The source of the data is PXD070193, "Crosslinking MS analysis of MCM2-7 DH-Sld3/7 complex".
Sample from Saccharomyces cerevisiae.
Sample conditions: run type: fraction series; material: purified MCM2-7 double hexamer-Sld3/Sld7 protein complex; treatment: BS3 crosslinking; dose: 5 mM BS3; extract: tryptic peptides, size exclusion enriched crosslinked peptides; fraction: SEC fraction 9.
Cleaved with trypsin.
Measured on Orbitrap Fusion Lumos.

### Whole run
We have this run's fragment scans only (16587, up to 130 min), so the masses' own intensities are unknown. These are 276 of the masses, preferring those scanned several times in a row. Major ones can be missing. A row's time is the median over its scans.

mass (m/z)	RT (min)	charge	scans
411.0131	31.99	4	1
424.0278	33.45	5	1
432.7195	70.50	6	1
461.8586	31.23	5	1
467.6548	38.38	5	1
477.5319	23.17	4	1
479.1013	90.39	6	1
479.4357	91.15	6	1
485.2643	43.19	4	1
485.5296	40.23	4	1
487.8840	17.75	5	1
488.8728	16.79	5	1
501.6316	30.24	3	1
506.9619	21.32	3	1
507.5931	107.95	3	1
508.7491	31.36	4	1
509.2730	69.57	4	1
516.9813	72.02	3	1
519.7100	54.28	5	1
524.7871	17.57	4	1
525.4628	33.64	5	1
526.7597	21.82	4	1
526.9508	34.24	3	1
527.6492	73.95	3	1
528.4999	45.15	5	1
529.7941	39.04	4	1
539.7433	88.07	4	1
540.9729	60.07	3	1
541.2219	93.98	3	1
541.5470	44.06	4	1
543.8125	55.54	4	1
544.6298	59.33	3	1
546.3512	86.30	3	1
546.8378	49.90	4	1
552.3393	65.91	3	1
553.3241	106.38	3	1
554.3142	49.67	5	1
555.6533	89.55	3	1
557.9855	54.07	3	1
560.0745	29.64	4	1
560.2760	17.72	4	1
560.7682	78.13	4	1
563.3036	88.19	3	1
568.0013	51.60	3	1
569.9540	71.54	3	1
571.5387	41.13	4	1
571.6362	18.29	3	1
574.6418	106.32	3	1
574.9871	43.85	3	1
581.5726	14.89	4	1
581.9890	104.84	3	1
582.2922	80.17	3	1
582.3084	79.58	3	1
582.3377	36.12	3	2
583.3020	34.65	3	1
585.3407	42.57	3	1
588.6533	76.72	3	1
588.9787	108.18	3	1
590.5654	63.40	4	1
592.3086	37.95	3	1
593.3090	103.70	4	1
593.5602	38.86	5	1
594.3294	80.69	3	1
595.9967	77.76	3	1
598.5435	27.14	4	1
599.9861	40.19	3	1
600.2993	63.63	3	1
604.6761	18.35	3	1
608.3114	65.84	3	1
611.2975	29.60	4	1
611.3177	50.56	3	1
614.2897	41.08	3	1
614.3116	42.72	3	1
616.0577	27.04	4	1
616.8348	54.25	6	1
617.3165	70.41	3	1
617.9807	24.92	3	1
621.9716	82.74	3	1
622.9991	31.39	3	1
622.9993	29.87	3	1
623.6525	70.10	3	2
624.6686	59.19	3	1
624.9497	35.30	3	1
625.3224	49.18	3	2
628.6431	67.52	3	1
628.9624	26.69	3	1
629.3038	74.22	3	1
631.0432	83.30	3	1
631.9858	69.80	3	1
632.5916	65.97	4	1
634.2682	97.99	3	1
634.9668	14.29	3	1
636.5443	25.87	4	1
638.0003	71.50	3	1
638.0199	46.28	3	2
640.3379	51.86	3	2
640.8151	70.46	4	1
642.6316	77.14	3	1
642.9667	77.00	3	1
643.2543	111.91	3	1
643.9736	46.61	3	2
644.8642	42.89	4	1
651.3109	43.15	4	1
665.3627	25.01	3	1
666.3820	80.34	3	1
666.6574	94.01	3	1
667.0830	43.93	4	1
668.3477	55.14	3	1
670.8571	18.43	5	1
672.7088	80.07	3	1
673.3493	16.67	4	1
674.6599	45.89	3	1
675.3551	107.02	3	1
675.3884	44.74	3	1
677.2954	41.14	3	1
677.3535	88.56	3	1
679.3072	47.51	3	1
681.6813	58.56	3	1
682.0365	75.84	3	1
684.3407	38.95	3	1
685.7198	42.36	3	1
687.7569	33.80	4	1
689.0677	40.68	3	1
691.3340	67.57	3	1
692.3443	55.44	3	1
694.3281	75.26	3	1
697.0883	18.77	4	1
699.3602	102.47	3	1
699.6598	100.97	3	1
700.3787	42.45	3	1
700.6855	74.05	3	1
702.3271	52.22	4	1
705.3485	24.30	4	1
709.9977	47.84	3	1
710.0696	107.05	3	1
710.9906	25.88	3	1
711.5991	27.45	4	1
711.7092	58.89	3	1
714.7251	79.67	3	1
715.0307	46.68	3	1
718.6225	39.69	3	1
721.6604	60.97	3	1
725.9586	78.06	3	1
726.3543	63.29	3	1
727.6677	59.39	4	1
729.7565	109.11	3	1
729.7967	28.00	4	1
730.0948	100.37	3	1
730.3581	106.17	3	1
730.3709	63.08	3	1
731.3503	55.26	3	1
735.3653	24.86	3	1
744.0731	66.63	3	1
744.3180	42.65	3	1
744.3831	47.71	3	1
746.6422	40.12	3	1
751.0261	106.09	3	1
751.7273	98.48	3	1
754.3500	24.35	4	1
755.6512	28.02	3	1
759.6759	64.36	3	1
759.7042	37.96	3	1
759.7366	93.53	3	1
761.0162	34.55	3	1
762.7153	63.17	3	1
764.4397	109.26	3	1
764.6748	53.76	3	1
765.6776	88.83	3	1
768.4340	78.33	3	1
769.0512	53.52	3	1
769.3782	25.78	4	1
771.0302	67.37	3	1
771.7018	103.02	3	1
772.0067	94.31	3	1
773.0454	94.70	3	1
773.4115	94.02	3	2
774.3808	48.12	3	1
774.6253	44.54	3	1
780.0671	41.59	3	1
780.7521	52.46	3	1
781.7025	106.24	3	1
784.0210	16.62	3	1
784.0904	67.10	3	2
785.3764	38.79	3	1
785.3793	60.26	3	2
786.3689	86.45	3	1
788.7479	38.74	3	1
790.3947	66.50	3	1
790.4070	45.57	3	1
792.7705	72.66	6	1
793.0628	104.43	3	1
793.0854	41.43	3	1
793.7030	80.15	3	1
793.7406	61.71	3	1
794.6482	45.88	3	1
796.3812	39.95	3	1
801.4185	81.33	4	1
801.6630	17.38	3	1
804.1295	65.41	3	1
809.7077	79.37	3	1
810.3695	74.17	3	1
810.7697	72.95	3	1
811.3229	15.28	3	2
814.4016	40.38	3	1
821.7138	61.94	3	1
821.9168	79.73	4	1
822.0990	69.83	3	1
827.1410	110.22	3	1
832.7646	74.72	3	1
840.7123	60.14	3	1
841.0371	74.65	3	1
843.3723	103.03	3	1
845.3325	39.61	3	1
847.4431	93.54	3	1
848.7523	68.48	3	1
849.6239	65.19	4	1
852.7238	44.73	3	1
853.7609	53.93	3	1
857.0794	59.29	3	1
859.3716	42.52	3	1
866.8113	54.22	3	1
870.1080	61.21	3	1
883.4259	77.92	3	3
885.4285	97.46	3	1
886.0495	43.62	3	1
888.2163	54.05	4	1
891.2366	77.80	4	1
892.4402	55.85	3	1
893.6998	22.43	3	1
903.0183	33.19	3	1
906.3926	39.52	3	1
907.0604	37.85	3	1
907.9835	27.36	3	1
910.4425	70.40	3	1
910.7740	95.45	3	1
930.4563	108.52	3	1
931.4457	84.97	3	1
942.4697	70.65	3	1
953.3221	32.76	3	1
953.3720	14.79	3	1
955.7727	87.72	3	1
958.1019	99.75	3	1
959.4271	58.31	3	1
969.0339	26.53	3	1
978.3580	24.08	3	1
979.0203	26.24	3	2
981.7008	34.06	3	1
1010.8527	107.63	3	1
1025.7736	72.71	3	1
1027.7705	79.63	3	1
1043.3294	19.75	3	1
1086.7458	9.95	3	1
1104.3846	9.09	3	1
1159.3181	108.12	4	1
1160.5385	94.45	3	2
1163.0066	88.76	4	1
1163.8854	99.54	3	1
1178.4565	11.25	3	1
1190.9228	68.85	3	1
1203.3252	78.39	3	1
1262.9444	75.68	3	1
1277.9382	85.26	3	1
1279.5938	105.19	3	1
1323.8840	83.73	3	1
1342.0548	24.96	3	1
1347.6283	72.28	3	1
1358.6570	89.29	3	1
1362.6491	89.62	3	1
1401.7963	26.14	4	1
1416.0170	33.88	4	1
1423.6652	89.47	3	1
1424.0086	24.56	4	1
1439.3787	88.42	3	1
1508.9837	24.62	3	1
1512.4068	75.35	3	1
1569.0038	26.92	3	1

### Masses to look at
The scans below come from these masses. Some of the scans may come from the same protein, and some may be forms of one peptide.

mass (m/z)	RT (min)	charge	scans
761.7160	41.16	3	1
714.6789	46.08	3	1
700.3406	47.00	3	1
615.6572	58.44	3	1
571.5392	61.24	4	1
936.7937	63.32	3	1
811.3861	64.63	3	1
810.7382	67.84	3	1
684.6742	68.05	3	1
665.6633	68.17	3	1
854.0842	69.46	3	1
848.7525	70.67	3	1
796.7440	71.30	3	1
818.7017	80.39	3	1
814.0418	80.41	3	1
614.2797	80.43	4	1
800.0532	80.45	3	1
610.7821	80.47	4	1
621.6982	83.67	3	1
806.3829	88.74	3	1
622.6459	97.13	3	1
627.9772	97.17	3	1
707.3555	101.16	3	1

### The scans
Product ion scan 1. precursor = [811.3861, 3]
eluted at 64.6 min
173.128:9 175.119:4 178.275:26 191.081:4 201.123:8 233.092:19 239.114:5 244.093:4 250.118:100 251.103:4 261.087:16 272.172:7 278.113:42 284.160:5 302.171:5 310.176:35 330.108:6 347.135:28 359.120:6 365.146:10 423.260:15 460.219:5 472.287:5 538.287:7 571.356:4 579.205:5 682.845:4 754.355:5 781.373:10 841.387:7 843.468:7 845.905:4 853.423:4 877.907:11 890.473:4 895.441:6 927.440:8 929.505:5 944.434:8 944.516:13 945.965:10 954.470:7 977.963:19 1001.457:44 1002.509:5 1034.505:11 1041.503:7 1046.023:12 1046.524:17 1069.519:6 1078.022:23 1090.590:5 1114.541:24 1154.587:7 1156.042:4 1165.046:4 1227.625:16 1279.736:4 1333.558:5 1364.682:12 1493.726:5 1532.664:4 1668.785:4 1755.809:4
Ranking:
1. NYSLTVNM[+15.9949]EHLIGYNEDIYK (very high, 99%)
Assignments: [(250.12, "a2"), (1001.46, "y8"), (278.11, "b2"), (310.18, "y2"), (347.14, "b3-H2O"), (1114.54, "y9"), (1078.02, "y18(2+)"), (977.96, "y16(2+)"), (233.09, "YS-H2O internal"), (1046.52, "y18-CH4SO(2+) iso1"), (261.09, "b2-NH3"), (1227.63, "y10"), (423.26, "y3"), (1046.02, "y18-CH4SO(2+)"), (1364.68, "y11"), (1034.51, "y17(2+)"), (877.91, "y14(2+)"), (365.15, "b3"), (945.97, "y16-CH4SO(2+)"), (781.37, "y6"), (173.13, "SL-CO internal"), (927.44, "y15(2+)"), (944.43, "y7"), (201.12, "SL internal"), (538.29, "y4"), (895.44, "y15-CH4SO(2+)"), (359.12, "NED internal"), (1002.51, "y17-CH4SO(2+)"), (302.17, "SLT internal"), (284.16, "SLT-H2O internal"), (1493.73, "y12"), (460.22, "b4-H2O"), (845.91, "y14-CH4SO(2+)"), (244.09, "NE internal"), (251.10, "YS internal"), (682.85, "y11(2+)")]

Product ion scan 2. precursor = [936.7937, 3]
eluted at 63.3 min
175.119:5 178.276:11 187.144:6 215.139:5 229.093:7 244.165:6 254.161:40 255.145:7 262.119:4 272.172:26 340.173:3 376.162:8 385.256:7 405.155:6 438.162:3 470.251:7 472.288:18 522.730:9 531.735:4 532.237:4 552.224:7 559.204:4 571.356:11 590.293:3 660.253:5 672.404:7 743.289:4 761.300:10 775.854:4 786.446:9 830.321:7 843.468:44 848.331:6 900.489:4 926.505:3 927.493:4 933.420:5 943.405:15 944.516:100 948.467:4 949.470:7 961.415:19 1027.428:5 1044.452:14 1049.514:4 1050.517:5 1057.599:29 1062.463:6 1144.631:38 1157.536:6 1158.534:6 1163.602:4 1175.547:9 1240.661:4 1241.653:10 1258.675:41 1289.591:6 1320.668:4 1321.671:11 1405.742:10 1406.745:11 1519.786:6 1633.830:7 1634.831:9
Ranking:
1. NC[+47.9847]RHTTSITINNFNSITGNTVSLPR (high, 85%)
Assignments: [(944.52, "y9"), (843.47, "y8"), (1258.68, "y12"), (254.16, "y2-H2O"), (1144.63, "y11"), (1057.60, "y10"), (272.17, "y2"), (961.42, "b8"), (472.29, "y4"), (943.41, "b8-H2O"), (1044.45, "b9-H2O"), (1406.75, "y13 iso1"), (571.36, "y5"), (1241.65, "y12-NH3"), (1405.74, "y13"), (761.30, "b6"), (522.73, "b9-H2O(2+)"), (1175.55, "b10"), (1634.83, "y15 iso1"), (786.45, "y7"), (376.16, "NNF internal"), (229.09, "NN internal"), (672.40, "y6"), (830.32, "b7-H2O"), (1633.83, "y15"), (255.15, "y2-NH3"), (385.26, "y3"), (1062.46, "b9"), (1519.79, "y14"), (1158.53, "b10-H2O iso1"), (848.33, "b7"), (1157.54, "b10-H2O"), (187.14, "IT-CO internal"), (1289.59, "b11"), (215.14, "IT internal"), (933.42, "a8"), (175.12, "y1"), (660.25, "b5"), (927.49, "y9-NH3"), (559.20, "b4"), (1240.66, "y12-H2O"), (743.29, "b6-H2O"), (532.24, "b9(2+) iso1"), (531.74, "b9(2+)"), (262.12, "NF internal"), (775.85, "b13(2+)"), (926.51, "y9-H2O")]

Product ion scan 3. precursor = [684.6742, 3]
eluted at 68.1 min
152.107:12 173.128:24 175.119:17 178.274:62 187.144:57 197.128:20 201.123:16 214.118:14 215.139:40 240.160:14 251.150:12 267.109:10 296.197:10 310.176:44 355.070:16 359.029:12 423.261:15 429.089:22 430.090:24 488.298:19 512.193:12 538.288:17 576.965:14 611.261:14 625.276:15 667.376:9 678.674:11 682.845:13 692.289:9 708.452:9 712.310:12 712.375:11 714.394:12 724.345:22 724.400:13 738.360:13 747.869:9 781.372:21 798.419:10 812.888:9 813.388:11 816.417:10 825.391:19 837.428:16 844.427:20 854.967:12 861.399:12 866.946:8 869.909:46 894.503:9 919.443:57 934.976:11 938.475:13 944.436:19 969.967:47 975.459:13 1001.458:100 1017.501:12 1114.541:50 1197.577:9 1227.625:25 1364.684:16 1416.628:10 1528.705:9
Compared with scan 1, the neutral mass is about 380.14 Da lighter. Shared peaks include that scan's y4, y6, y7, y8, y9, y10, y11 and y11(2+).
Ranking:
1. LTVNMEHLIGYNEDIYK (very high, 99%)
Assignments: [(1001.46, "y8"), (919.44, "y15(2+)"), (187.14, "a2"), (1114.54, "y9"), (969.97, "y16(2+)"), (869.91, "y14(2+)"), (310.18, "y2"), (215.14, "b2"), (1227.63, "y10"), (173.13, "TV-CO internal"), (781.37, "y6"), (197.13, "b2-H2O"), (944.44, "y7"), (825.39, "b7"), (538.29, "y4"), (201.12, "TV internal"), (1364.68, "y11"), (423.26, "y3"), (214.12, "VN internal"), (682.85, "y11(2+)"), (938.48, "b8"), (738.36, "y12-H2O(2+)"), (512.19, "NMEH internal"), (861.40, "y14-NH3(2+)"), (251.15, "HL internal"), (813.39, "y13(2+) iso1"), (678.67, "prec-H2O(3+)"), (267.11, "EH internal"), (296.20, "b3-H2O"), (812.89, "y13(2+)")]

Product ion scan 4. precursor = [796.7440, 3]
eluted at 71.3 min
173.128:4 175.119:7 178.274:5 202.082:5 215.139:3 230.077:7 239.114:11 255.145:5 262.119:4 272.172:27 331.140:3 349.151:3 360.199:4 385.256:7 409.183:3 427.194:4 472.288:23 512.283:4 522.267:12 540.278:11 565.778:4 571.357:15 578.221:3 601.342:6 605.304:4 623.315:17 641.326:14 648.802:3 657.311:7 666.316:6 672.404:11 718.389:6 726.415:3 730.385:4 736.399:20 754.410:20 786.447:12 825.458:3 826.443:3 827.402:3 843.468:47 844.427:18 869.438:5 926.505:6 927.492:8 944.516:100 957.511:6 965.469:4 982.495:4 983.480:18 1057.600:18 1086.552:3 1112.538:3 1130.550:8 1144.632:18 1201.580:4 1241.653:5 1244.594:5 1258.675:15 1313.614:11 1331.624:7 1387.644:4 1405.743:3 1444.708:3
Relative to scan 2, this peptide measures about 420.15 Da lighter. The peaks in common include that scan's y6, y7, y8, y9, y10, y11, y12 and y13. Shifted by that mass, divided by the ion's charge: that scan's b11 to 869.44 (b8 here), b13(2+) to 565.78 (b10(2+) here).
Ranking:
1. HTTSITIN[+0.9840]NFNSITGNTVSLPR (high, 95%)
Assignments: [(944.52, "y9"), (843.47, "y8"), (272.17, "y2"), (472.29, "y4"), (754.41, "b7"), (736.40, "b7-H2O"), (983.48, "b9"), (1144.63, "y11"), (1057.60, "y10"), (623.32, "b6-H2O"), (1258.68, "y12"), (571.36, "y5"), (641.33, "b6"), (522.27, "b5-H2O"), (786.45, "y7"), (1313.61, "b12-H2O"), (239.11, "b2"), (672.40, "y6"), (540.28, "b5"), (927.49, "y9-NH3"), (1130.55, "b10"), (385.26, "y3"), (230.08, "N[+0.9840]N internal"), (1331.62, "b12"), (657.31, "b12-H2O(2+)"), (175.12, "y1"), (666.32, "b12(2+)"), (926.51, "y9-H2O"), (255.15, "y2-NH3"), (869.44, "b8"), (202.08, "NS internal"), (1244.59, "b11"), (1241.65, "y12-NH3"), (965.47, "b9-H2O"), (512.28, "a5"), (262.12, "NF internal"), (565.78, "b10(2+)"), (427.19, "b4"), (1444.71, "b13"), (826.44, "y8-NH3"), (331.14, "FNS-H2O internal"), (349.15, "FNS internal"), (825.46, "y8-H2O"), (726.42, "a7"), (215.14, "IT internal"), (1405.74, "y13"), (1112.54, "b10-H2O"), (409.18, "b4-H2O")]

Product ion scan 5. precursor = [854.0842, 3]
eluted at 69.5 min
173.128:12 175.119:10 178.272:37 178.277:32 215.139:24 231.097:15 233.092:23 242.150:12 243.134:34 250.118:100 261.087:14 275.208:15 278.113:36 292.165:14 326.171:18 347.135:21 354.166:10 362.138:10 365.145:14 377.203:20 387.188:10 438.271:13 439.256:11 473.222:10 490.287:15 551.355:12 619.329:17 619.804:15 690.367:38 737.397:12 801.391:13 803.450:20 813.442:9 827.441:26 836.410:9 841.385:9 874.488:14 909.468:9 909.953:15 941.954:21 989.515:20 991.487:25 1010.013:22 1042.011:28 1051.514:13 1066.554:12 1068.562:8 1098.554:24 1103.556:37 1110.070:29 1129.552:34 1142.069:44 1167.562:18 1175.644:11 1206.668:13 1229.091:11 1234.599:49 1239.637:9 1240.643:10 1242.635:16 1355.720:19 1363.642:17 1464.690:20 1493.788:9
Compared with scan 1, the neutral mass is about 128.09 Da heavier. The peaks in common include that scan's b2 and b3. Moved by the same mass: that scan's y2 to 438.27 (y3 here), y3 to 551.36 (y4 here), y6 to 909.47 (y7 here), y8 to 1129.55 (y9 here), y9 to 1242.64 (y10 here).
Ranking:
1. NYSLTVNM[+15.9949]EHLIGYNEDIYKK (very high, 99%)
Assignments: [(250.12, "a2"), (1142.07, "y19(2+)"), (278.11, "b2"), (1129.55, "y9"), (1110.07, "y19-CH4SO(2+)"), (1042.01, "y17(2+)"), (991.49, "y16(2+)"), (1098.55, "y18(2+)"), (1010.01, "y17-CH4SO(2+)"), (941.95, "y15(2+)"), (347.14, "b3-H2O"), (1355.72, "y11"), (1242.64, "y10"), (909.95, "y15-CH4SO(2+)"), (275.21, "y2"), (365.15, "b3"), (261.09, "b2-NH3"), (438.27, "y3"), (551.36, "y4"), (1066.55, "y18-CH4SO(2+)"), (909.47, "y7")]

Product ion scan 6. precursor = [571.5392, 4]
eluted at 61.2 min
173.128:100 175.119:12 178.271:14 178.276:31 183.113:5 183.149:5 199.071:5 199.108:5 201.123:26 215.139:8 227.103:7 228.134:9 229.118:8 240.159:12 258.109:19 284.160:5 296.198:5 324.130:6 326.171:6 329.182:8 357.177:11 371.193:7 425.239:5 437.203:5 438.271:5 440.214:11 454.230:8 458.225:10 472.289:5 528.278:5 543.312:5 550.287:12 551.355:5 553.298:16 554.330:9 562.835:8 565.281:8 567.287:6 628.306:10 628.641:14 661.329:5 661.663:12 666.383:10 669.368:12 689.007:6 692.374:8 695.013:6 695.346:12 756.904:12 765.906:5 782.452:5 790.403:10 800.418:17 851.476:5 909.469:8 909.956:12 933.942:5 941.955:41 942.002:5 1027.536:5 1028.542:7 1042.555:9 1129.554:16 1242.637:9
Against scan 5, this peptide measures about 277.10 Da lighter. The peaks in common include scan 5's y3, y4, y7, y9, y10 and y15(2+).
Ranking:
1. SLTVNM[+15.9949]EHLIGYNEDIYKK (high, 90%)
2. SLTVNMEH[+15.9949]LIGYNEDIYKK (very low, 10%)
Positional isomers that this scan does not fully resolve.
Assignments, assuming the first: [(173.13, "a2"), (941.96, "y15(2+)"), (201.12, "b2"), (1129.55, "y9"), (628.64, "y15(3+) iso1"), (909.96, "y15-CH4SO(2+)"), (695.35, "y17(3+) iso1"), (661.66, "y16(3+) iso1"), (628.31, "y15(3+)"), (666.38, "y5"), (1242.64, "y10"), (909.47, "y7"), (565.28, "y9(2+)"), (567.29, "prec-NH3(4+)"), (695.01, "y17(3+)"), (661.33, "y16(3+)"), (183.11, "b2-H2O"), (551.36, "y4"), (284.16, "b3-H2O"), (438.27, "y3")]

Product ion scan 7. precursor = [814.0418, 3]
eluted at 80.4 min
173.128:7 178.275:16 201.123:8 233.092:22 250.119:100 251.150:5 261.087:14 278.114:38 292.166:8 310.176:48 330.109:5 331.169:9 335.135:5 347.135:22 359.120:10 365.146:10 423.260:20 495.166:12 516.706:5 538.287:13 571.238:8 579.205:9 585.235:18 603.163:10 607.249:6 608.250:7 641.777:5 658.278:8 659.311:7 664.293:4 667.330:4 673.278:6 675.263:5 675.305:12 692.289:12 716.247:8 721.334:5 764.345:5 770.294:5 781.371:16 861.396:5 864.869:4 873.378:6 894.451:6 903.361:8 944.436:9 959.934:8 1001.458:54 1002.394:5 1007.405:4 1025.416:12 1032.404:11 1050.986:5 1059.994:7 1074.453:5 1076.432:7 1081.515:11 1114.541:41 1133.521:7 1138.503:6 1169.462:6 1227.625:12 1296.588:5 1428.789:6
Compared with scan 1, this peptide measures about 7.97 Da heavier. Recurring here: that scan's y2, y3, y4, y6, y7, y8, y9 and y10.
Ranking:
1. NYSLTVNMEHLIGYNEDIYK and an aluminium ion in place of three protons (+23.958 Da), position not fixed by the fragments (high, 90%)
Assignments: [(250.12, "a2"), (1001.46, "y8"), (310.18, "y2"), (1114.54, "y9"), (278.11, "b2"), (347.14, "b3-H2O"), (423.26, "y3"), (781.37, "y6"), (261.09, "b2-NH3"), (538.29, "y4"), (1227.63, "y10"), (365.15, "b3"), (359.12, "NED internal"), (944.44, "y7"), (292.17, "y2-H2O"), (201.12, "SL internal"), (173.13, "SL-CO internal"), (1076.43, "b9"), (607.25, "b10(2+)"), (873.38, "y14-NH3(2+)"), (1138.50, "b19-H2O(2+)"), (335.14, "GYN internal"), (251.15, "HL internal"), (764.35, "y6-NH3"), (667.33, "y5")]

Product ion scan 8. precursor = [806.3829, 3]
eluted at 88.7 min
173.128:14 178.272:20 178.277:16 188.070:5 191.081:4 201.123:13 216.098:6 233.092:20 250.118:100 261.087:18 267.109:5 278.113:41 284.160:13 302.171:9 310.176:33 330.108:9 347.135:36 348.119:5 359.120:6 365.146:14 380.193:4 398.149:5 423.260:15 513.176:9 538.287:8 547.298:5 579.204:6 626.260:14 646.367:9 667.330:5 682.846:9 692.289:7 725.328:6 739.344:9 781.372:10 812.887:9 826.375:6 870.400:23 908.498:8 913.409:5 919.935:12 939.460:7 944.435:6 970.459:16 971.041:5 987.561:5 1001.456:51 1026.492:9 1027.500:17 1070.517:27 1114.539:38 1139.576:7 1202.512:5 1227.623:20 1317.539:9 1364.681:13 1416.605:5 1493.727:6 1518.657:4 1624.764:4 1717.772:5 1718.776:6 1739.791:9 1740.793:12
Compared with scan 1, the neutral mass is about 15.01 Da lighter. The peaks in common include scan 1's y6, y7, y8, y9, y10, y11, y11(2+) and y12. Shifted by that mass, divided by the ion's charge: that scan's y14(2+) to 870.40, y15(2+) to 919.94, y16(2+) to 970.46, y18(2+) to 1070.52.
Ranking:
1. NYSLTVN[+0.9840]MEHLIGYNEDIYK (very high, 99%)
Assignments: [(250.12, "a2"), (1001.46, "y8"), (278.11, "b2"), (1114.54, "y9"), (347.14, "b3-H2O"), (310.18, "y2"), (1070.52, "y18(2+)"), (870.40, "y14(2+)"), (1227.62, "y10"), (261.09, "b2-NH3"), (970.46, "y16(2+)"), (423.26, "y3"), (173.13, "SL-CO internal"), (365.15, "b3"), (1364.68, "y11"), (284.16, "SLT-H2O internal"), (201.12, "SL internal"), (919.94, "y15(2+)"), (1740.79, "y14 iso1"), (781.37, "y6"), (302.17, "SLT internal"), (1739.79, "y14"), (513.18, "N[+0.9840]MEH internal"), (812.89, "y13(2+)"), (682.85, "y11(2+)"), (538.29, "y4"), (944.44, "y7"), (359.12, "NED internal"), (1493.73, "y12"), (398.15, "MEH internal"), (667.33, "y5"), (348.12, "b3-NH3"), (267.11, "EH internal"), (380.19, "EHL internal"), (1624.76, "y13")]

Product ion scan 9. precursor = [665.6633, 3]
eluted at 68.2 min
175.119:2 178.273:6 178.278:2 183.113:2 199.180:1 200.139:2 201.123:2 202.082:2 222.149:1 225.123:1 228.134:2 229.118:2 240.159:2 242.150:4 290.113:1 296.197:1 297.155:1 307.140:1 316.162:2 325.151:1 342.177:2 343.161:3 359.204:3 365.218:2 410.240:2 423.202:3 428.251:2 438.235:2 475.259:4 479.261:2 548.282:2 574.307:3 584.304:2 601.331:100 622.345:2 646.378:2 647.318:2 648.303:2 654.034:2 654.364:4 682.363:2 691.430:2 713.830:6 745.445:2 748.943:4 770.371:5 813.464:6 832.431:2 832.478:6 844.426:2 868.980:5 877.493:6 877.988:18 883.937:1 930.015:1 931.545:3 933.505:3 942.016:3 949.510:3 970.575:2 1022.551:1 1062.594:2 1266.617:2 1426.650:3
Ranking: none found

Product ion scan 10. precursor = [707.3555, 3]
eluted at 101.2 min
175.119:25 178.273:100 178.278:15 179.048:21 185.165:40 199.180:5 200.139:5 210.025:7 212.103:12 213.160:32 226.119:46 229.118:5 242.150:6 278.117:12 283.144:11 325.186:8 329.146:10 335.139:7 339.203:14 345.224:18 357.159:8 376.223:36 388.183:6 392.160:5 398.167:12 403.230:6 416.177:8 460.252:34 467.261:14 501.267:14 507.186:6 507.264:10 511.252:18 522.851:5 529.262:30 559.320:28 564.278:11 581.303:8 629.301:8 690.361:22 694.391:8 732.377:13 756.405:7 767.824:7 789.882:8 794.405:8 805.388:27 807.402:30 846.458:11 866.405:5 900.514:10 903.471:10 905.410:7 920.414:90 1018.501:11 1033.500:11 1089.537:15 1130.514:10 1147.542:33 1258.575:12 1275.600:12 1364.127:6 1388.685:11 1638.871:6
Ranking:
1. VIYMPQIQNLDDMVDAVR (very high, 99%)
Assignments: [(920.41, "y8"), (226.12, "PQ internal"), (185.17, "a2"), (376.22, "b3"), (460.25, "y4"), (1147.54, "y10"), (213.16, "b2"), (807.40, "y14(2+)"), (559.32, "y5"), (805.39, "y7"), (175.12, "y1"), (690.36, "y6"), (345.22, "y3"), (339.20, "PQI internal"), (467.26, "PQIQ internal"), (732.38, "b6"), (1258.58, "y11-NH3"), (1275.60, "y11"), (1388.69, "y12"), (1033.50, "y9"), (1130.51, "y10-NH3"), (507.26, "b4"), (581.30, "PQIQN internal"), (357.16, "MPQ internal"), (694.39, "PQIQNL internal"), (629.30, "y11-H2O(2+)"), (242.15, "QI internal"), (229.12, "LD internal")]

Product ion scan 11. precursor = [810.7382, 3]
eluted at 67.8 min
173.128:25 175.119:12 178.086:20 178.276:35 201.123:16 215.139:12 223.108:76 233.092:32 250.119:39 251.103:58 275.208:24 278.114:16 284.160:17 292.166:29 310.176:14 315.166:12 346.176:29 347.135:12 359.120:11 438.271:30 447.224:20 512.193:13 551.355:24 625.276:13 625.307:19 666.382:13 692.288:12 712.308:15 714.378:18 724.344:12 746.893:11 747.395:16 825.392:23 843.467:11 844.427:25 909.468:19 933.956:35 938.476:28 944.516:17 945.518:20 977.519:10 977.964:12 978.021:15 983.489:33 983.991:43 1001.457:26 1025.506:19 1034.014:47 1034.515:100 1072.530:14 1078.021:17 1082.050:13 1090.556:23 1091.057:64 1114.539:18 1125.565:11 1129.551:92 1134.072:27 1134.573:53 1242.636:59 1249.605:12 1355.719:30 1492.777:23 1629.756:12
Compared with scan 5, this peptide measures about 130.04 Da lighter. Shared peaks include scan 5's y2, y3, y4, y7, y9, y10 and y11.
Ranking:
1. YSLTVNMEHLIGYNEDIYKK (very high, 99%)
Assignments: [(1034.52, "y17(2+) iso1"), (1129.55, "y9"), (223.11, "a2"), (1242.64, "y10"), (251.10, "b2"), (1134.57, "y19(2+) iso1"), (1034.01, "y17(2+)"), (983.99, "y16(2+) iso1"), (250.12, "YN-CO internal"), (933.96, "y15(2+)"), (983.49, "y16(2+)"), (233.09, "b2-H2O"), (438.27, "y3"), (1355.72, "y11"), (292.17, "YK internal"), (346.18, "b3-H2O"), (1134.07, "y19(2+)"), (173.13, "SL-CO internal"), (551.36, "y4"), (275.21, "y2"), (1492.78, "y12"), (1090.56, "y18(2+)"), (447.22, "b4-H2O"), (1025.51, "y17-NH3(2+)"), (909.47, "y7"), (747.40, "y12(2+) iso1"), (278.11, "YN internal"), (201.12, "SL internal"), (1072.53, "y8"), (666.38, "y5"), (512.19, "NMEH internal"), (1082.05, "y18-NH3(2+)"), (315.17, "TVN internal"), (215.14, "LT internal"), (746.89, "y12(2+)"), (1125.57, "y19-NH3(2+)"), (359.12, "NED internal")]

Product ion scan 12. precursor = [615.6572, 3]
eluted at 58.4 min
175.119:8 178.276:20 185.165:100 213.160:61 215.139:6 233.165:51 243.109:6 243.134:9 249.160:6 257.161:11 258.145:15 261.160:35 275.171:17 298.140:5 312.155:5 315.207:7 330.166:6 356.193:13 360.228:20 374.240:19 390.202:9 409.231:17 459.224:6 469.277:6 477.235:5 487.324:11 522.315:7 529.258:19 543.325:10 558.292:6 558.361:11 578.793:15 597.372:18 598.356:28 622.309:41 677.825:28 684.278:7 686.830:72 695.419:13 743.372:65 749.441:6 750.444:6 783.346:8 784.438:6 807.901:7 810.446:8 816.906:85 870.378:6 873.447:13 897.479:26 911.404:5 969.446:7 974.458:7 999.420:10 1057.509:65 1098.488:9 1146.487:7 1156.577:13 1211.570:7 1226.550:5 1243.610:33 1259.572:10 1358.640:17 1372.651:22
Ranking:
1. VLFLESVC[+57.0215]SDHALVQK (very high, 99%)
Assignments: [(185.17, "a2"), (816.91, "y14(2+)"), (686.83, "y12(2+)"), (743.37, "y13(2+)"), (1057.51, "y9"), (213.16, "b2"), (233.17, "LF-CO internal"), (622.31, "y11(2+)"), (261.16, "LF internal"), (1243.61, "y11"), (677.83, "y12-H2O(2+)"), (897.48, "y8"), (1372.65, "y12"), (360.23, "b3"), (529.26, "y9(2+)"), (374.24, "y3"), (275.17, "y2"), (1358.64, "b12"), (578.79, "y10(2+)"), (258.15, "y2-NH3"), (695.42, "y6"), (873.45, "y15(2+)"), (1156.58, "y10"), (257.16, "y2-H2O"), (558.36, "y5"), (487.32, "y4"), (243.13, "LE internal"), (390.20, "FLE internal"), (810.45, "y7"), (807.90, "y14-H2O(2+)"), (215.14, "LE-CO internal"), (330.17, "LES internal"), (477.24, "FLES internal"), (312.16, "LES-H2O internal")]

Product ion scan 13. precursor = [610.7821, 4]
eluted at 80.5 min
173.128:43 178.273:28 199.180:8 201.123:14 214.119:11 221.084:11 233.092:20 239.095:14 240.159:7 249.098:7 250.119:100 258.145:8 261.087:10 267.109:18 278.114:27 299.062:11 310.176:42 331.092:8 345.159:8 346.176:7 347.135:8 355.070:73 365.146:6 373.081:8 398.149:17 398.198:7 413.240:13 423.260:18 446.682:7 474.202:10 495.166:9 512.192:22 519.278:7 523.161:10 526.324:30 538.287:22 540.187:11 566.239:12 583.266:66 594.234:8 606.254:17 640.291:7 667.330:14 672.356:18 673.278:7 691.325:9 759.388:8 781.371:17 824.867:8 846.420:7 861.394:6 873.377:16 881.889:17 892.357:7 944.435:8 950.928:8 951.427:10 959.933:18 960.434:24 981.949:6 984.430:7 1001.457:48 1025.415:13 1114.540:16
Ranking: unknown

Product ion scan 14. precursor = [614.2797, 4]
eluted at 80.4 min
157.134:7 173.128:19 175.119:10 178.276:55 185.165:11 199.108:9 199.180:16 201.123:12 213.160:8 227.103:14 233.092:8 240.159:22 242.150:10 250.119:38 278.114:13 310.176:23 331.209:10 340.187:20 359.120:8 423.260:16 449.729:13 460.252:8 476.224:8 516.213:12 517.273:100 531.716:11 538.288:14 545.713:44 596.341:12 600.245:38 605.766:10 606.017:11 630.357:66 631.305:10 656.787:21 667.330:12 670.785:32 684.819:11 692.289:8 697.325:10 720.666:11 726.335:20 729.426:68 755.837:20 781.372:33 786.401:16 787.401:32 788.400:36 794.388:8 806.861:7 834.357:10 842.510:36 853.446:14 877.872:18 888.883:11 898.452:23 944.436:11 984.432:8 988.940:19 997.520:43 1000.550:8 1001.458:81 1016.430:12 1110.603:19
Compared with scan 7, the neutral mass is about 13.99 Da heavier. Recurring here: that scan's b2, y2, y3, y4, y5, y6, y7 and y8.
Ranking:
1. NYSLTVNMEHLIGYNEDIYK with a calcium ion in place of two protons (+37.947 Da) (unlocalised) (high, 90%)
Assignments: [(1001.46, "y8"), (250.12, "a2"), (781.37, "y6"), (670.79, "b11(2+)"), (310.18, "y2"), (755.84, "b13(2+)"), (726.34, "y18(3+)"), (988.94, "y16(2+)"), (423.26, "y3"), (538.29, "y4"), (278.11, "b2"), (667.33, "y5"), (1016.43, "b17(2+)"), (944.44, "y7"), (888.88, "y14(2+)"), (697.33, "y17(3+)"), (984.43, "y8-NH3"), (359.12, "NED internal")]

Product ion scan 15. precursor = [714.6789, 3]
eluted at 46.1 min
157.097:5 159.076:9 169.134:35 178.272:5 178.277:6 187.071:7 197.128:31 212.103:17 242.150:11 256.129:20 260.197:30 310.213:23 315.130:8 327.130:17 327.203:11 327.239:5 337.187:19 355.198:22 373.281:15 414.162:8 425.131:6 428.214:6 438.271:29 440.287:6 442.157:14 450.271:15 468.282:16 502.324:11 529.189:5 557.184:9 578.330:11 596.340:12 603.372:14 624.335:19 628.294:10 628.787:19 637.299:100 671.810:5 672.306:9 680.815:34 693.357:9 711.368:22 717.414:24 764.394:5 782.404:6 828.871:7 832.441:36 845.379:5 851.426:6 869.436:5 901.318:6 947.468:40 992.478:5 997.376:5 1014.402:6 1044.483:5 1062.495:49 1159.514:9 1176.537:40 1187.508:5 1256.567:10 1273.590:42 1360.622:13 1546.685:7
Ranking:
1. SAPVLQGESPNDDDNTEIIK (very high, 99%)
Assignments: [(637.30, "y11(2+)"), (1062.50, "y9"), (1273.59, "y11"), (1176.54, "y10"), (947.47, "y8"), (832.44, "y7"), (169.13, "PV-CO internal"), (680.82, "y12(2+)"), (197.13, "PV internal"), (260.20, "y2"), (438.27, "PVLQ internal"), (717.41, "y6"), (310.21, "PVL internal"), (355.20, "b4"), (256.13, "b3"), (628.79, "y11-NH3(2+)"), (624.34, "PVLQGE internal"), (337.19, "b4-H2O"), (212.10, "PN internal"), (327.13, "PND internal"), (468.28, "b5"), (373.28, "y3"), (450.27, "b5-H2O"), (603.37, "y5"), (442.16, "PNDD internal"), (1360.62, "y12"), (596.34, "b6"), (327.20, "a4"), (502.32, "y4"), (242.15, "LQ internal"), (578.33, "b6-H2O"), (628.29, "y11-H2O(2+)"), (1256.57, "y11-NH3"), (159.08, "b2"), (672.31, "y12-NH3(2+)"), (557.18, "PNDDD internal"), (1159.51, "y10-NH3"), (414.16, "SPND internal"), (315.13, "QGE internal"), (187.07, "GE internal"), (1546.69, "y14"), (828.87, "y15-H2O(2+)"), (428.21, "LQGE internal"), (851.43, "b9-H2O"), (440.29, "a5"), (782.40, "b8"), (1044.48, "y9-H2O"), (869.44, "b9"), (992.48, "y18(2+)"), (764.39, "b8-H2O"), (671.81, "y12-H2O(2+)")]

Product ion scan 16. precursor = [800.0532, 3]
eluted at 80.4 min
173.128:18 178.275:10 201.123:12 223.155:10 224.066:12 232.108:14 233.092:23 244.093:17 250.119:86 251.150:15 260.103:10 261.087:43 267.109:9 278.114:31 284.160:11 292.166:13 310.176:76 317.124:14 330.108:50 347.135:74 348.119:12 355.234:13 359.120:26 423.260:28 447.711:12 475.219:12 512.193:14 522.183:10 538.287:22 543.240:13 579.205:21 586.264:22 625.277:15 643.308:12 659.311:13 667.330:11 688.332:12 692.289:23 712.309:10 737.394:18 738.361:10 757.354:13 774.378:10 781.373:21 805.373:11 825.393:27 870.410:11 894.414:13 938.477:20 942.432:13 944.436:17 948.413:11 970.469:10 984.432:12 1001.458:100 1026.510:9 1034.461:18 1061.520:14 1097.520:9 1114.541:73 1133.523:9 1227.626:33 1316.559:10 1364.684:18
Against scan 8, this peptide measures about 18.99 Da lighter. The peaks in common include scan 8's y4, y5, y6, y7, y8, y9, y10 and y11.
Ranking:
1. NYS[-18.0106]LTVNMEHLIGYNEDIYK (low, 55%)
2. NYSLT[-18.0106]VNMEHLIGYNEDIYK (very low, 25%)
Positional isomers that this scan does not fully resolve.
Assignments, assuming the first: [(1001.46, "y8"), (250.12, "a2"), (310.18, "y2"), (347.14, "b3"), (1114.54, "y9"), (330.11, "b3-NH3"), (261.09, "b2-NH3"), (1227.63, "y10"), (278.11, "b2"), (423.26, "y3"), (359.12, "NED internal"), (233.09, "YS[-18.0106] internal"), (538.29, "y4"), (586.26, "b10(2+)"), (781.37, "y6"), (1364.68, "y11"), (1034.46, "b9"), (173.13, "TV-CO internal"), (944.44, "y7"), (244.09, "NE internal"), (251.15, "HL internal"), (512.19, "NMEH internal"), (292.17, "y2-H2O"), (757.35, "b7-NH3"), (984.43, "y8-NH3"), (643.31, "b6-NH3"), (201.12, "TV internal"), (284.16, "S[-18.0106]LT internal"), (667.33, "y5"), (738.36, "y12-H2O(2+)"), (774.38, "b7"), (522.18, "YNED internal"), (260.10, "b2-H2O"), (223.16, "HL-CO internal"), (267.11, "EH internal"), (1097.52, "y9-NH3"), (1026.51, "y17(2+)")]

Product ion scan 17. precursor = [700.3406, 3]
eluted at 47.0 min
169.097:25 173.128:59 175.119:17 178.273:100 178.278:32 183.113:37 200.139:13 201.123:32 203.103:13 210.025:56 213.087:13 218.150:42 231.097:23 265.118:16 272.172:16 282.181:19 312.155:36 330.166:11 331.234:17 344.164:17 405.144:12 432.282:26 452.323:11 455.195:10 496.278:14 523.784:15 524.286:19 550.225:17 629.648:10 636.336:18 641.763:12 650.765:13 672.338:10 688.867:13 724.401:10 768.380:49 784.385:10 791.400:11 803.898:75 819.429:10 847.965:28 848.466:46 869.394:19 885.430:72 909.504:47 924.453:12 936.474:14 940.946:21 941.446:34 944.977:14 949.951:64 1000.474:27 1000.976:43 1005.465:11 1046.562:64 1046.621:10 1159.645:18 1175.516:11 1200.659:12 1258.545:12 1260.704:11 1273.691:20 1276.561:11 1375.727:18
Ranking:
1. VTEYAC[+57.0215]DTIHSNYLTIAK (very high, 99%)
Assignments: [(803.90, "y14(2+)"), (885.43, "y15(2+)"), (1046.56, "y9"), (949.95, "y16(2+)"), (173.13, "a2"), (768.38, "y13(2+)"), (909.50, "y8"), (1000.98, "y17(2+) iso1"), (218.15, "y2"), (183.11, "b2-H2O"), (312.16, "b3-H2O"), (941.45, "b16(2+)"), (201.12, "b2"), (1000.47, "y17(2+)"), (432.28, "y4"), (231.10, "TE internal"), (940.95, "y16-H2O(2+)"), (524.29, "y9(2+) iso1"), (1375.73, "y12"), (1159.65, "y10"), (331.23, "y3"), (523.78, "y9(2+)"), (213.09, "TE-H2O internal"), (203.10, "TE-CO internal"), (200.14, "y2-H2O"), (330.17, "b3"), (1260.70, "y11")]

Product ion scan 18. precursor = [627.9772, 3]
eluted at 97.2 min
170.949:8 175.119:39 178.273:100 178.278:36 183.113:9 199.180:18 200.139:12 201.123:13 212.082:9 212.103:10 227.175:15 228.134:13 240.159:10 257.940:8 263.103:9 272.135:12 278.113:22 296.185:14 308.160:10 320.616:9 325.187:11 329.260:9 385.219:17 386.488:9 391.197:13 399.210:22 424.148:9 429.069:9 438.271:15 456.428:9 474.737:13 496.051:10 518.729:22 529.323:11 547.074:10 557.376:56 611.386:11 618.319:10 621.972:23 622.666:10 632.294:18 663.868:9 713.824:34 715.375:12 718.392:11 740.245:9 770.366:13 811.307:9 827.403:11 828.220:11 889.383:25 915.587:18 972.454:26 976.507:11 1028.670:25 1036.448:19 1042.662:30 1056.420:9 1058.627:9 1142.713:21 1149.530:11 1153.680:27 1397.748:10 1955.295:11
Ranking:
1. QTLLYNLFDM[+15.9949]VEHSR (very high, 99%)
Assignments: [(175.12, "y1"), (713.82, "y11(2+)"), (972.45, "y8-CH4SO"), (889.38, "y7"), (621.97, "prec-H2O(3+)"), (399.21, "y3"), (518.73, "y8(2+)"), (1036.45, "y8"), (632.29, "y10(2+)"), (438.27, "b4-H2O"), (391.20, "LYN internal"), (770.37, "y12(2+)"), (715.38, "b6-H2O"), (325.19, "b3-H2O"), (1149.53, "y9"), (976.51, "b8-NH3"), (212.10, "b2-H2O")]

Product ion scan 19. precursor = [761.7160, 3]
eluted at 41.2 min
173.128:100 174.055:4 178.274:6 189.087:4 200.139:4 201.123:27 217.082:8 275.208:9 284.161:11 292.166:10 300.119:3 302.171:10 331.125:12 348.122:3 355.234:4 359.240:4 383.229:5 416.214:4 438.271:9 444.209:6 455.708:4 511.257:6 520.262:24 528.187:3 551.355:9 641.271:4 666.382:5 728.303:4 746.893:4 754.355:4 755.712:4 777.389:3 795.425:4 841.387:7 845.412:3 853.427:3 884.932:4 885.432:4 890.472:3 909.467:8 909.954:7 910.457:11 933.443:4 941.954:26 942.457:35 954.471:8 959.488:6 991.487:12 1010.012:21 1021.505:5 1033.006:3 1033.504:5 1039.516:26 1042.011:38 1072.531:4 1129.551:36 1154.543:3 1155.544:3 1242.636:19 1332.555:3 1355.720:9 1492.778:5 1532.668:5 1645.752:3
Same neutral mass as scan 6, at another charge, but 20 min earlier. The peaks in common include that scan's b2, y3, y4, y5, y7, y9, y10 and y15(2+).
Ranking:
1. SLTVNM[+15.9949]EHLIGYNEDIYKK (very high, 99%)
Assignments: [(173.13, "a2"), (1042.01, "y17(2+)"), (1129.55, "y9"), (942.46, "y15(2+) iso1"), (201.12, "b2"), (941.95, "y15(2+)"), (1010.01, "y17-CH4SO(2+)"), (1242.64, "y10"), (991.49, "y16(2+)"), (284.16, "b3-H2O"), (910.46, "y15-CH4SO(2+) iso1"), (302.17, "b3"), (292.17, "YK internal"), (438.27, "y3"), (551.36, "y4"), (275.21, "y2"), (1355.72, "y11"), (909.47, "y7"), (909.95, "y15-CH4SO(2+)"), (959.49, "y16-CH4SO(2+)"), (666.38, "y5"), (1492.78, "y12"), (1033.50, "y17-NH3(2+)"), (383.23, "b4-H2O"), (885.43, "y14(2+) iso1"), (1072.53, "y8"), (755.71, "prec-H2O(3+)"), (746.89, "y12(2+)"), (933.44, "y15-NH3(2+)"), (795.43, "y6"), (455.71, "b8-H2O(2+)"), (884.93, "y14(2+)"), (1033.01, "y17-H2O(2+)"), (528.19, "NM[+15.9949]EH internal")]

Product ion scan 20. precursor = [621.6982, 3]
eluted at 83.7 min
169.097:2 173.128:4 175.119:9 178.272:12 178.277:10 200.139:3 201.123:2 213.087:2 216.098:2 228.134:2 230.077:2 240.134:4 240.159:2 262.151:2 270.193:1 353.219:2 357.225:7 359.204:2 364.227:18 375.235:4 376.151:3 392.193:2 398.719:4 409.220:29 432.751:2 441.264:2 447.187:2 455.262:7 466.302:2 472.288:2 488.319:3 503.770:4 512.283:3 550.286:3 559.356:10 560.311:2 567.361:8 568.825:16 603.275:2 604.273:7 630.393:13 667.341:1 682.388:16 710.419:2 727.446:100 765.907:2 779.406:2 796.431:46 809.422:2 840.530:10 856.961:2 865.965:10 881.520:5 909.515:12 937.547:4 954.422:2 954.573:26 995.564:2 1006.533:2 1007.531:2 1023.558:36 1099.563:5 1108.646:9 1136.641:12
Ranking: none found

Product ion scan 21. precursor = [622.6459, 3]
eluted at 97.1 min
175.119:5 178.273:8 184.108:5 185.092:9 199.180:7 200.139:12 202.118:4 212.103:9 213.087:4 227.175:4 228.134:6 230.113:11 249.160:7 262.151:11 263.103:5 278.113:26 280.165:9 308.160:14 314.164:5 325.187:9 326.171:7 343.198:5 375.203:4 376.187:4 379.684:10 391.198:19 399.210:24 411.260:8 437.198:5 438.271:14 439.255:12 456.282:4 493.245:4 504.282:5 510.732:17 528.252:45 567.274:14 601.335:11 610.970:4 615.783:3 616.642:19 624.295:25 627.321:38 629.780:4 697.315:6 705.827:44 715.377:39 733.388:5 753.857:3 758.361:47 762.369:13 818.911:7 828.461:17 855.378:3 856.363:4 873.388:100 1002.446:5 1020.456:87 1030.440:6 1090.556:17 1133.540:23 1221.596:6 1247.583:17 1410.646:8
Compared with scan 18, the neutral mass is about 15.99 Da lighter. The peaks in common include that scan's y1 and y3. Moved by the same mass, divided by the ion's charge: that scan's y7 to 873.39, y8 to 1020.46, y8(2+) to 510.73, y9 to 1133.54, y10(2+) to 624.30.
Ranking:
1. QTLLYNLFDMVEHSR (very high, 99%)
Assignments: [(873.39, "y7"), (1020.46, "y8"), (758.36, "y6"), (528.25, "y4"), (705.83, "y11(2+)"), (715.38, "b6-H2O"), (627.32, "y5"), (278.11, "YN internal"), (624.30, "y10(2+)"), (399.21, "y3"), (1133.54, "y9"), (391.20, "LYN internal"), (616.64, "prec-H2O(3+)"), (828.46, "b7-H2O"), (510.73, "y8(2+)"), (1247.58, "y10"), (1090.56, "b9-H2O"), (438.27, "b4-H2O"), (567.27, "y9(2+)"), (762.37, "y12(2+)"), (439.26, "b4-NH3"), (200.14, "NL-CO internal"), (601.34, "b5-H2O"), (230.11, "b2"), (262.15, "y2"), (379.68, "y6(2+)"), (212.10, "b2-H2O"), (325.19, "b3-H2O"), (1410.65, "y11"), (818.91, "y13(2+)"), (199.18, "LL-CO internal"), (326.17, "b3-NH3"), (697.32, "y11-NH3(2+)"), (1221.60, "b10-H2O"), (228.13, "NL internal"), (437.20, "y7(2+)"), (733.39, "b6"), (175.12, "y1"), (343.20, "b3"), (314.16, "y5(2+)"), (504.28, "LLYN internal"), (263.10, "FD internal"), (1002.45, "y8-H2O"), (856.36, "y7-NH3"), (227.18, "LL internal"), (202.12, "a2"), (456.28, "b4"), (213.09, "b2-NH3"), (375.20, "NLF internal"), (376.19, "LFD internal"), (615.78, "y10-NH3(2+)"), (855.38, "y7-H2O"), (753.86, "y12-NH3(2+)")]

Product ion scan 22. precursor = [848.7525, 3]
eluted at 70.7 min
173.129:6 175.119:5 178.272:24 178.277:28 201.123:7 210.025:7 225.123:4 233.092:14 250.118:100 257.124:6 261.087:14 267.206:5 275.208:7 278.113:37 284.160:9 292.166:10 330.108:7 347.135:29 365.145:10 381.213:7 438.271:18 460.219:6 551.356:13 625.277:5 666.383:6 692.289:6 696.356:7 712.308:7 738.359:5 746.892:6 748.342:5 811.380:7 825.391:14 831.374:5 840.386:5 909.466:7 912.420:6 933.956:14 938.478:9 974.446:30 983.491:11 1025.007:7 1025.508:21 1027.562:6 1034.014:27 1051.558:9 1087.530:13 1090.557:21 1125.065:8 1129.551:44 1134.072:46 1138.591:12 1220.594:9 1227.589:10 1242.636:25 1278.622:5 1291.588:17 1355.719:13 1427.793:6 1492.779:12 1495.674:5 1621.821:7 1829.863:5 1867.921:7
Compared with scan 5, this peptide measures about 16.00 Da lighter. The peaks in common include scan 5's b3, y2, y3, y4, y7, y9, y10 and y11. Shifted by that mass, divided by the ion's charge: scan 5's y15(2+) to 933.96, y16(2+) to 983.49, y17(2+) to 1034.01, y18(2+) to 1090.56, y19(2+) to 1134.07.
Ranking:
1. NYSLTVNMEHLIGYNEDIYKK (very high, 99%)
Assignments: [(250.12, "a2"), (1134.07, "y19(2+)"), (1129.55, "y9"), (278.11, "b2"), (347.14, "b3-H2O"), (1034.01, "y17(2+)"), (1242.64, "y10"), (1090.56, "y18(2+)"), (1025.51, "y17-NH3(2+)"), (438.27, "y3"), (261.09, "b2-NH3"), (933.96, "y15(2+)"), (551.36, "y4"), (1355.72, "y11"), (1492.78, "y12"), (983.49, "y16(2+)"), (365.15, "b3"), (292.17, "YK internal"), (1125.07, "y19-H2O(2+)"), (201.12, "SL internal"), (1621.82, "y13"), (275.21, "y2"), (1025.01, "y17-H2O(2+)"), (909.47, "y7"), (173.13, "SL-CO internal"), (746.89, "y12(2+)"), (460.22, "b4-H2O"), (666.38, "y5")]

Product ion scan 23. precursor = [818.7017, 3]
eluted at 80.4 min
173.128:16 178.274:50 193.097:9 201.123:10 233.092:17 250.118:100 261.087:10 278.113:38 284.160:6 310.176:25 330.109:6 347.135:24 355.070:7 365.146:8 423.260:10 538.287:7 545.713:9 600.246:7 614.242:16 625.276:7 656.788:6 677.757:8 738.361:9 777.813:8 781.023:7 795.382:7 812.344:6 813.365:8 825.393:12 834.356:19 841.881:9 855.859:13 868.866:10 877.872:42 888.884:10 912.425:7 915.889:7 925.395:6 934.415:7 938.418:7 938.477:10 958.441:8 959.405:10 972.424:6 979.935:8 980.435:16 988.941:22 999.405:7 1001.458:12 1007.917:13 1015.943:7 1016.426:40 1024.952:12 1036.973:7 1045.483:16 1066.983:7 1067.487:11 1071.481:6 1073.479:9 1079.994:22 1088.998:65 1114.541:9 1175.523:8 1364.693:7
Same neutral mass as scan 14, in a different charge state and at about the same time. Recurring here: that scan's b2, b17(2+), y2, y3, y4, y8, y14(2+) and y16(2+).
Ranking:
1. NYSLTVNMEHLIGYNEDIYK, carrying a calcium ion in place of two protons (+37.947 Da) at an undetermined site (high, 90%)
Assignments: [(250.12, "a2"), (1089.00, "y18(2+)"), (1016.43, "b17(2+)"), (278.11, "b2"), (310.18, "y2"), (347.14, "b3-H2O"), (988.94, "y16(2+)"), (1079.99, "y18-H2O(2+)"), (980.44, "y16-NH3(2+)"), (1045.48, "y17(2+)"), (173.13, "SL-CO internal"), (614.24, "b10(2+)"), (1007.92, "b17-NH3(2+)"), (1001.46, "y8"), (888.88, "y14(2+)"), (423.26, "y3"), (261.09, "b2-NH3"), (201.12, "SL internal"), (1114.54, "y9"), (365.15, "b3"), (979.94, "y16-H2O(2+)"), (938.42, "y15(2+)"), (1036.97, "y17-NH3(2+)"), (1364.69, "y11"), (538.29, "y4")]

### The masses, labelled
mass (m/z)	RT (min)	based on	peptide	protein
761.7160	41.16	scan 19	SLTVNM[+15.9949]EHLIGYNEDIYKK	MCM5
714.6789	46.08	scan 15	SAPVLQGESPNDDDNTEIIK	MCM5
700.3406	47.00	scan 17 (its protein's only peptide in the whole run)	VTEYAC[+57.0215]DTIHSNYLTIAK	UBP14 (rests on one peptide)
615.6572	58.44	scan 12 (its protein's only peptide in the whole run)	VLFLESVC[+57.0215]SDHALVQK	PFK26 (rests on one peptide)
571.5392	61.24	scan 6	SLTVNM[+15.9949]EHLIGYNEDIYKK (site uncertain)	MCM5
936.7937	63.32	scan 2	NC[+47.9847]RHTTSITINNFNSITGNTVSLPR	MCM5
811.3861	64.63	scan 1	NYSLTVNM[+15.9949]EHLIGYNEDIYK	MCM5
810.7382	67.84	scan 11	YSLTVNMEHLIGYNEDIYKK	MCM5
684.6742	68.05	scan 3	LTVNMEHLIGYNEDIYK	MCM5
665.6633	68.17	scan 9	unlabelled	-
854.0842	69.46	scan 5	NYSLTVNM[+15.9949]EHLIGYNEDIYKK	MCM5
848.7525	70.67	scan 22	NYSLTVNMEHLIGYNEDIYKK	MCM5
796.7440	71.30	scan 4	HTTSITIN[+0.9840]NFNSITGNTVSLPR	MCM5
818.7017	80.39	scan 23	NYSLTVNMEHLIGYNEDIYK, carrying a calcium ion in place of two protons (+37.947 Da) at an undetermined site	MCM5
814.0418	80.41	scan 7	NYSLTVNMEHLIGYNEDIYK, carrying an aluminium ion in place of three protons (+23.958 Da) at an undetermined site	MCM5
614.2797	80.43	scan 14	NYSLTVNMEHLIGYNEDIYK with a calcium ion in place of two protons (+37.947 Da); the site is not settled	MCM5
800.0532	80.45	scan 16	NYS[-18.0106]LTVNMEHLIGYNEDIYK (site uncertain)	MCM5
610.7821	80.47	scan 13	unlabelled	-
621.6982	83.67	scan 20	unlabelled	-
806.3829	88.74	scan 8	NYSLTVN[+0.9840]MEHLIGYNEDIYK	MCM5
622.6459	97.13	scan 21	QTLLYNLFDMVEHSR	ORC4
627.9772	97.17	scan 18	QTLLYNLFDM[+15.9949]VEHSR	ORC4
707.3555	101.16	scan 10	VIYMPQIQNLDDMVDAVR	ORC4

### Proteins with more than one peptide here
- Scans 1, 2, 3, 4, 5, 6, 7, 8, 11, 14, 15, 16, 19, 22 and 23: 8 peptides of Minichromosome maintenance protein 5 (MCM5, P29496). These scans cover residues 10-29, 58-78 and 185-209 of its 775 residues.
- Scans 10, 18 and 21: 2 peptides of Origin recognition complex subunit 4 (ORC4, P54791). These scans cover residues 228-242 and 272-289 of its 529 residues.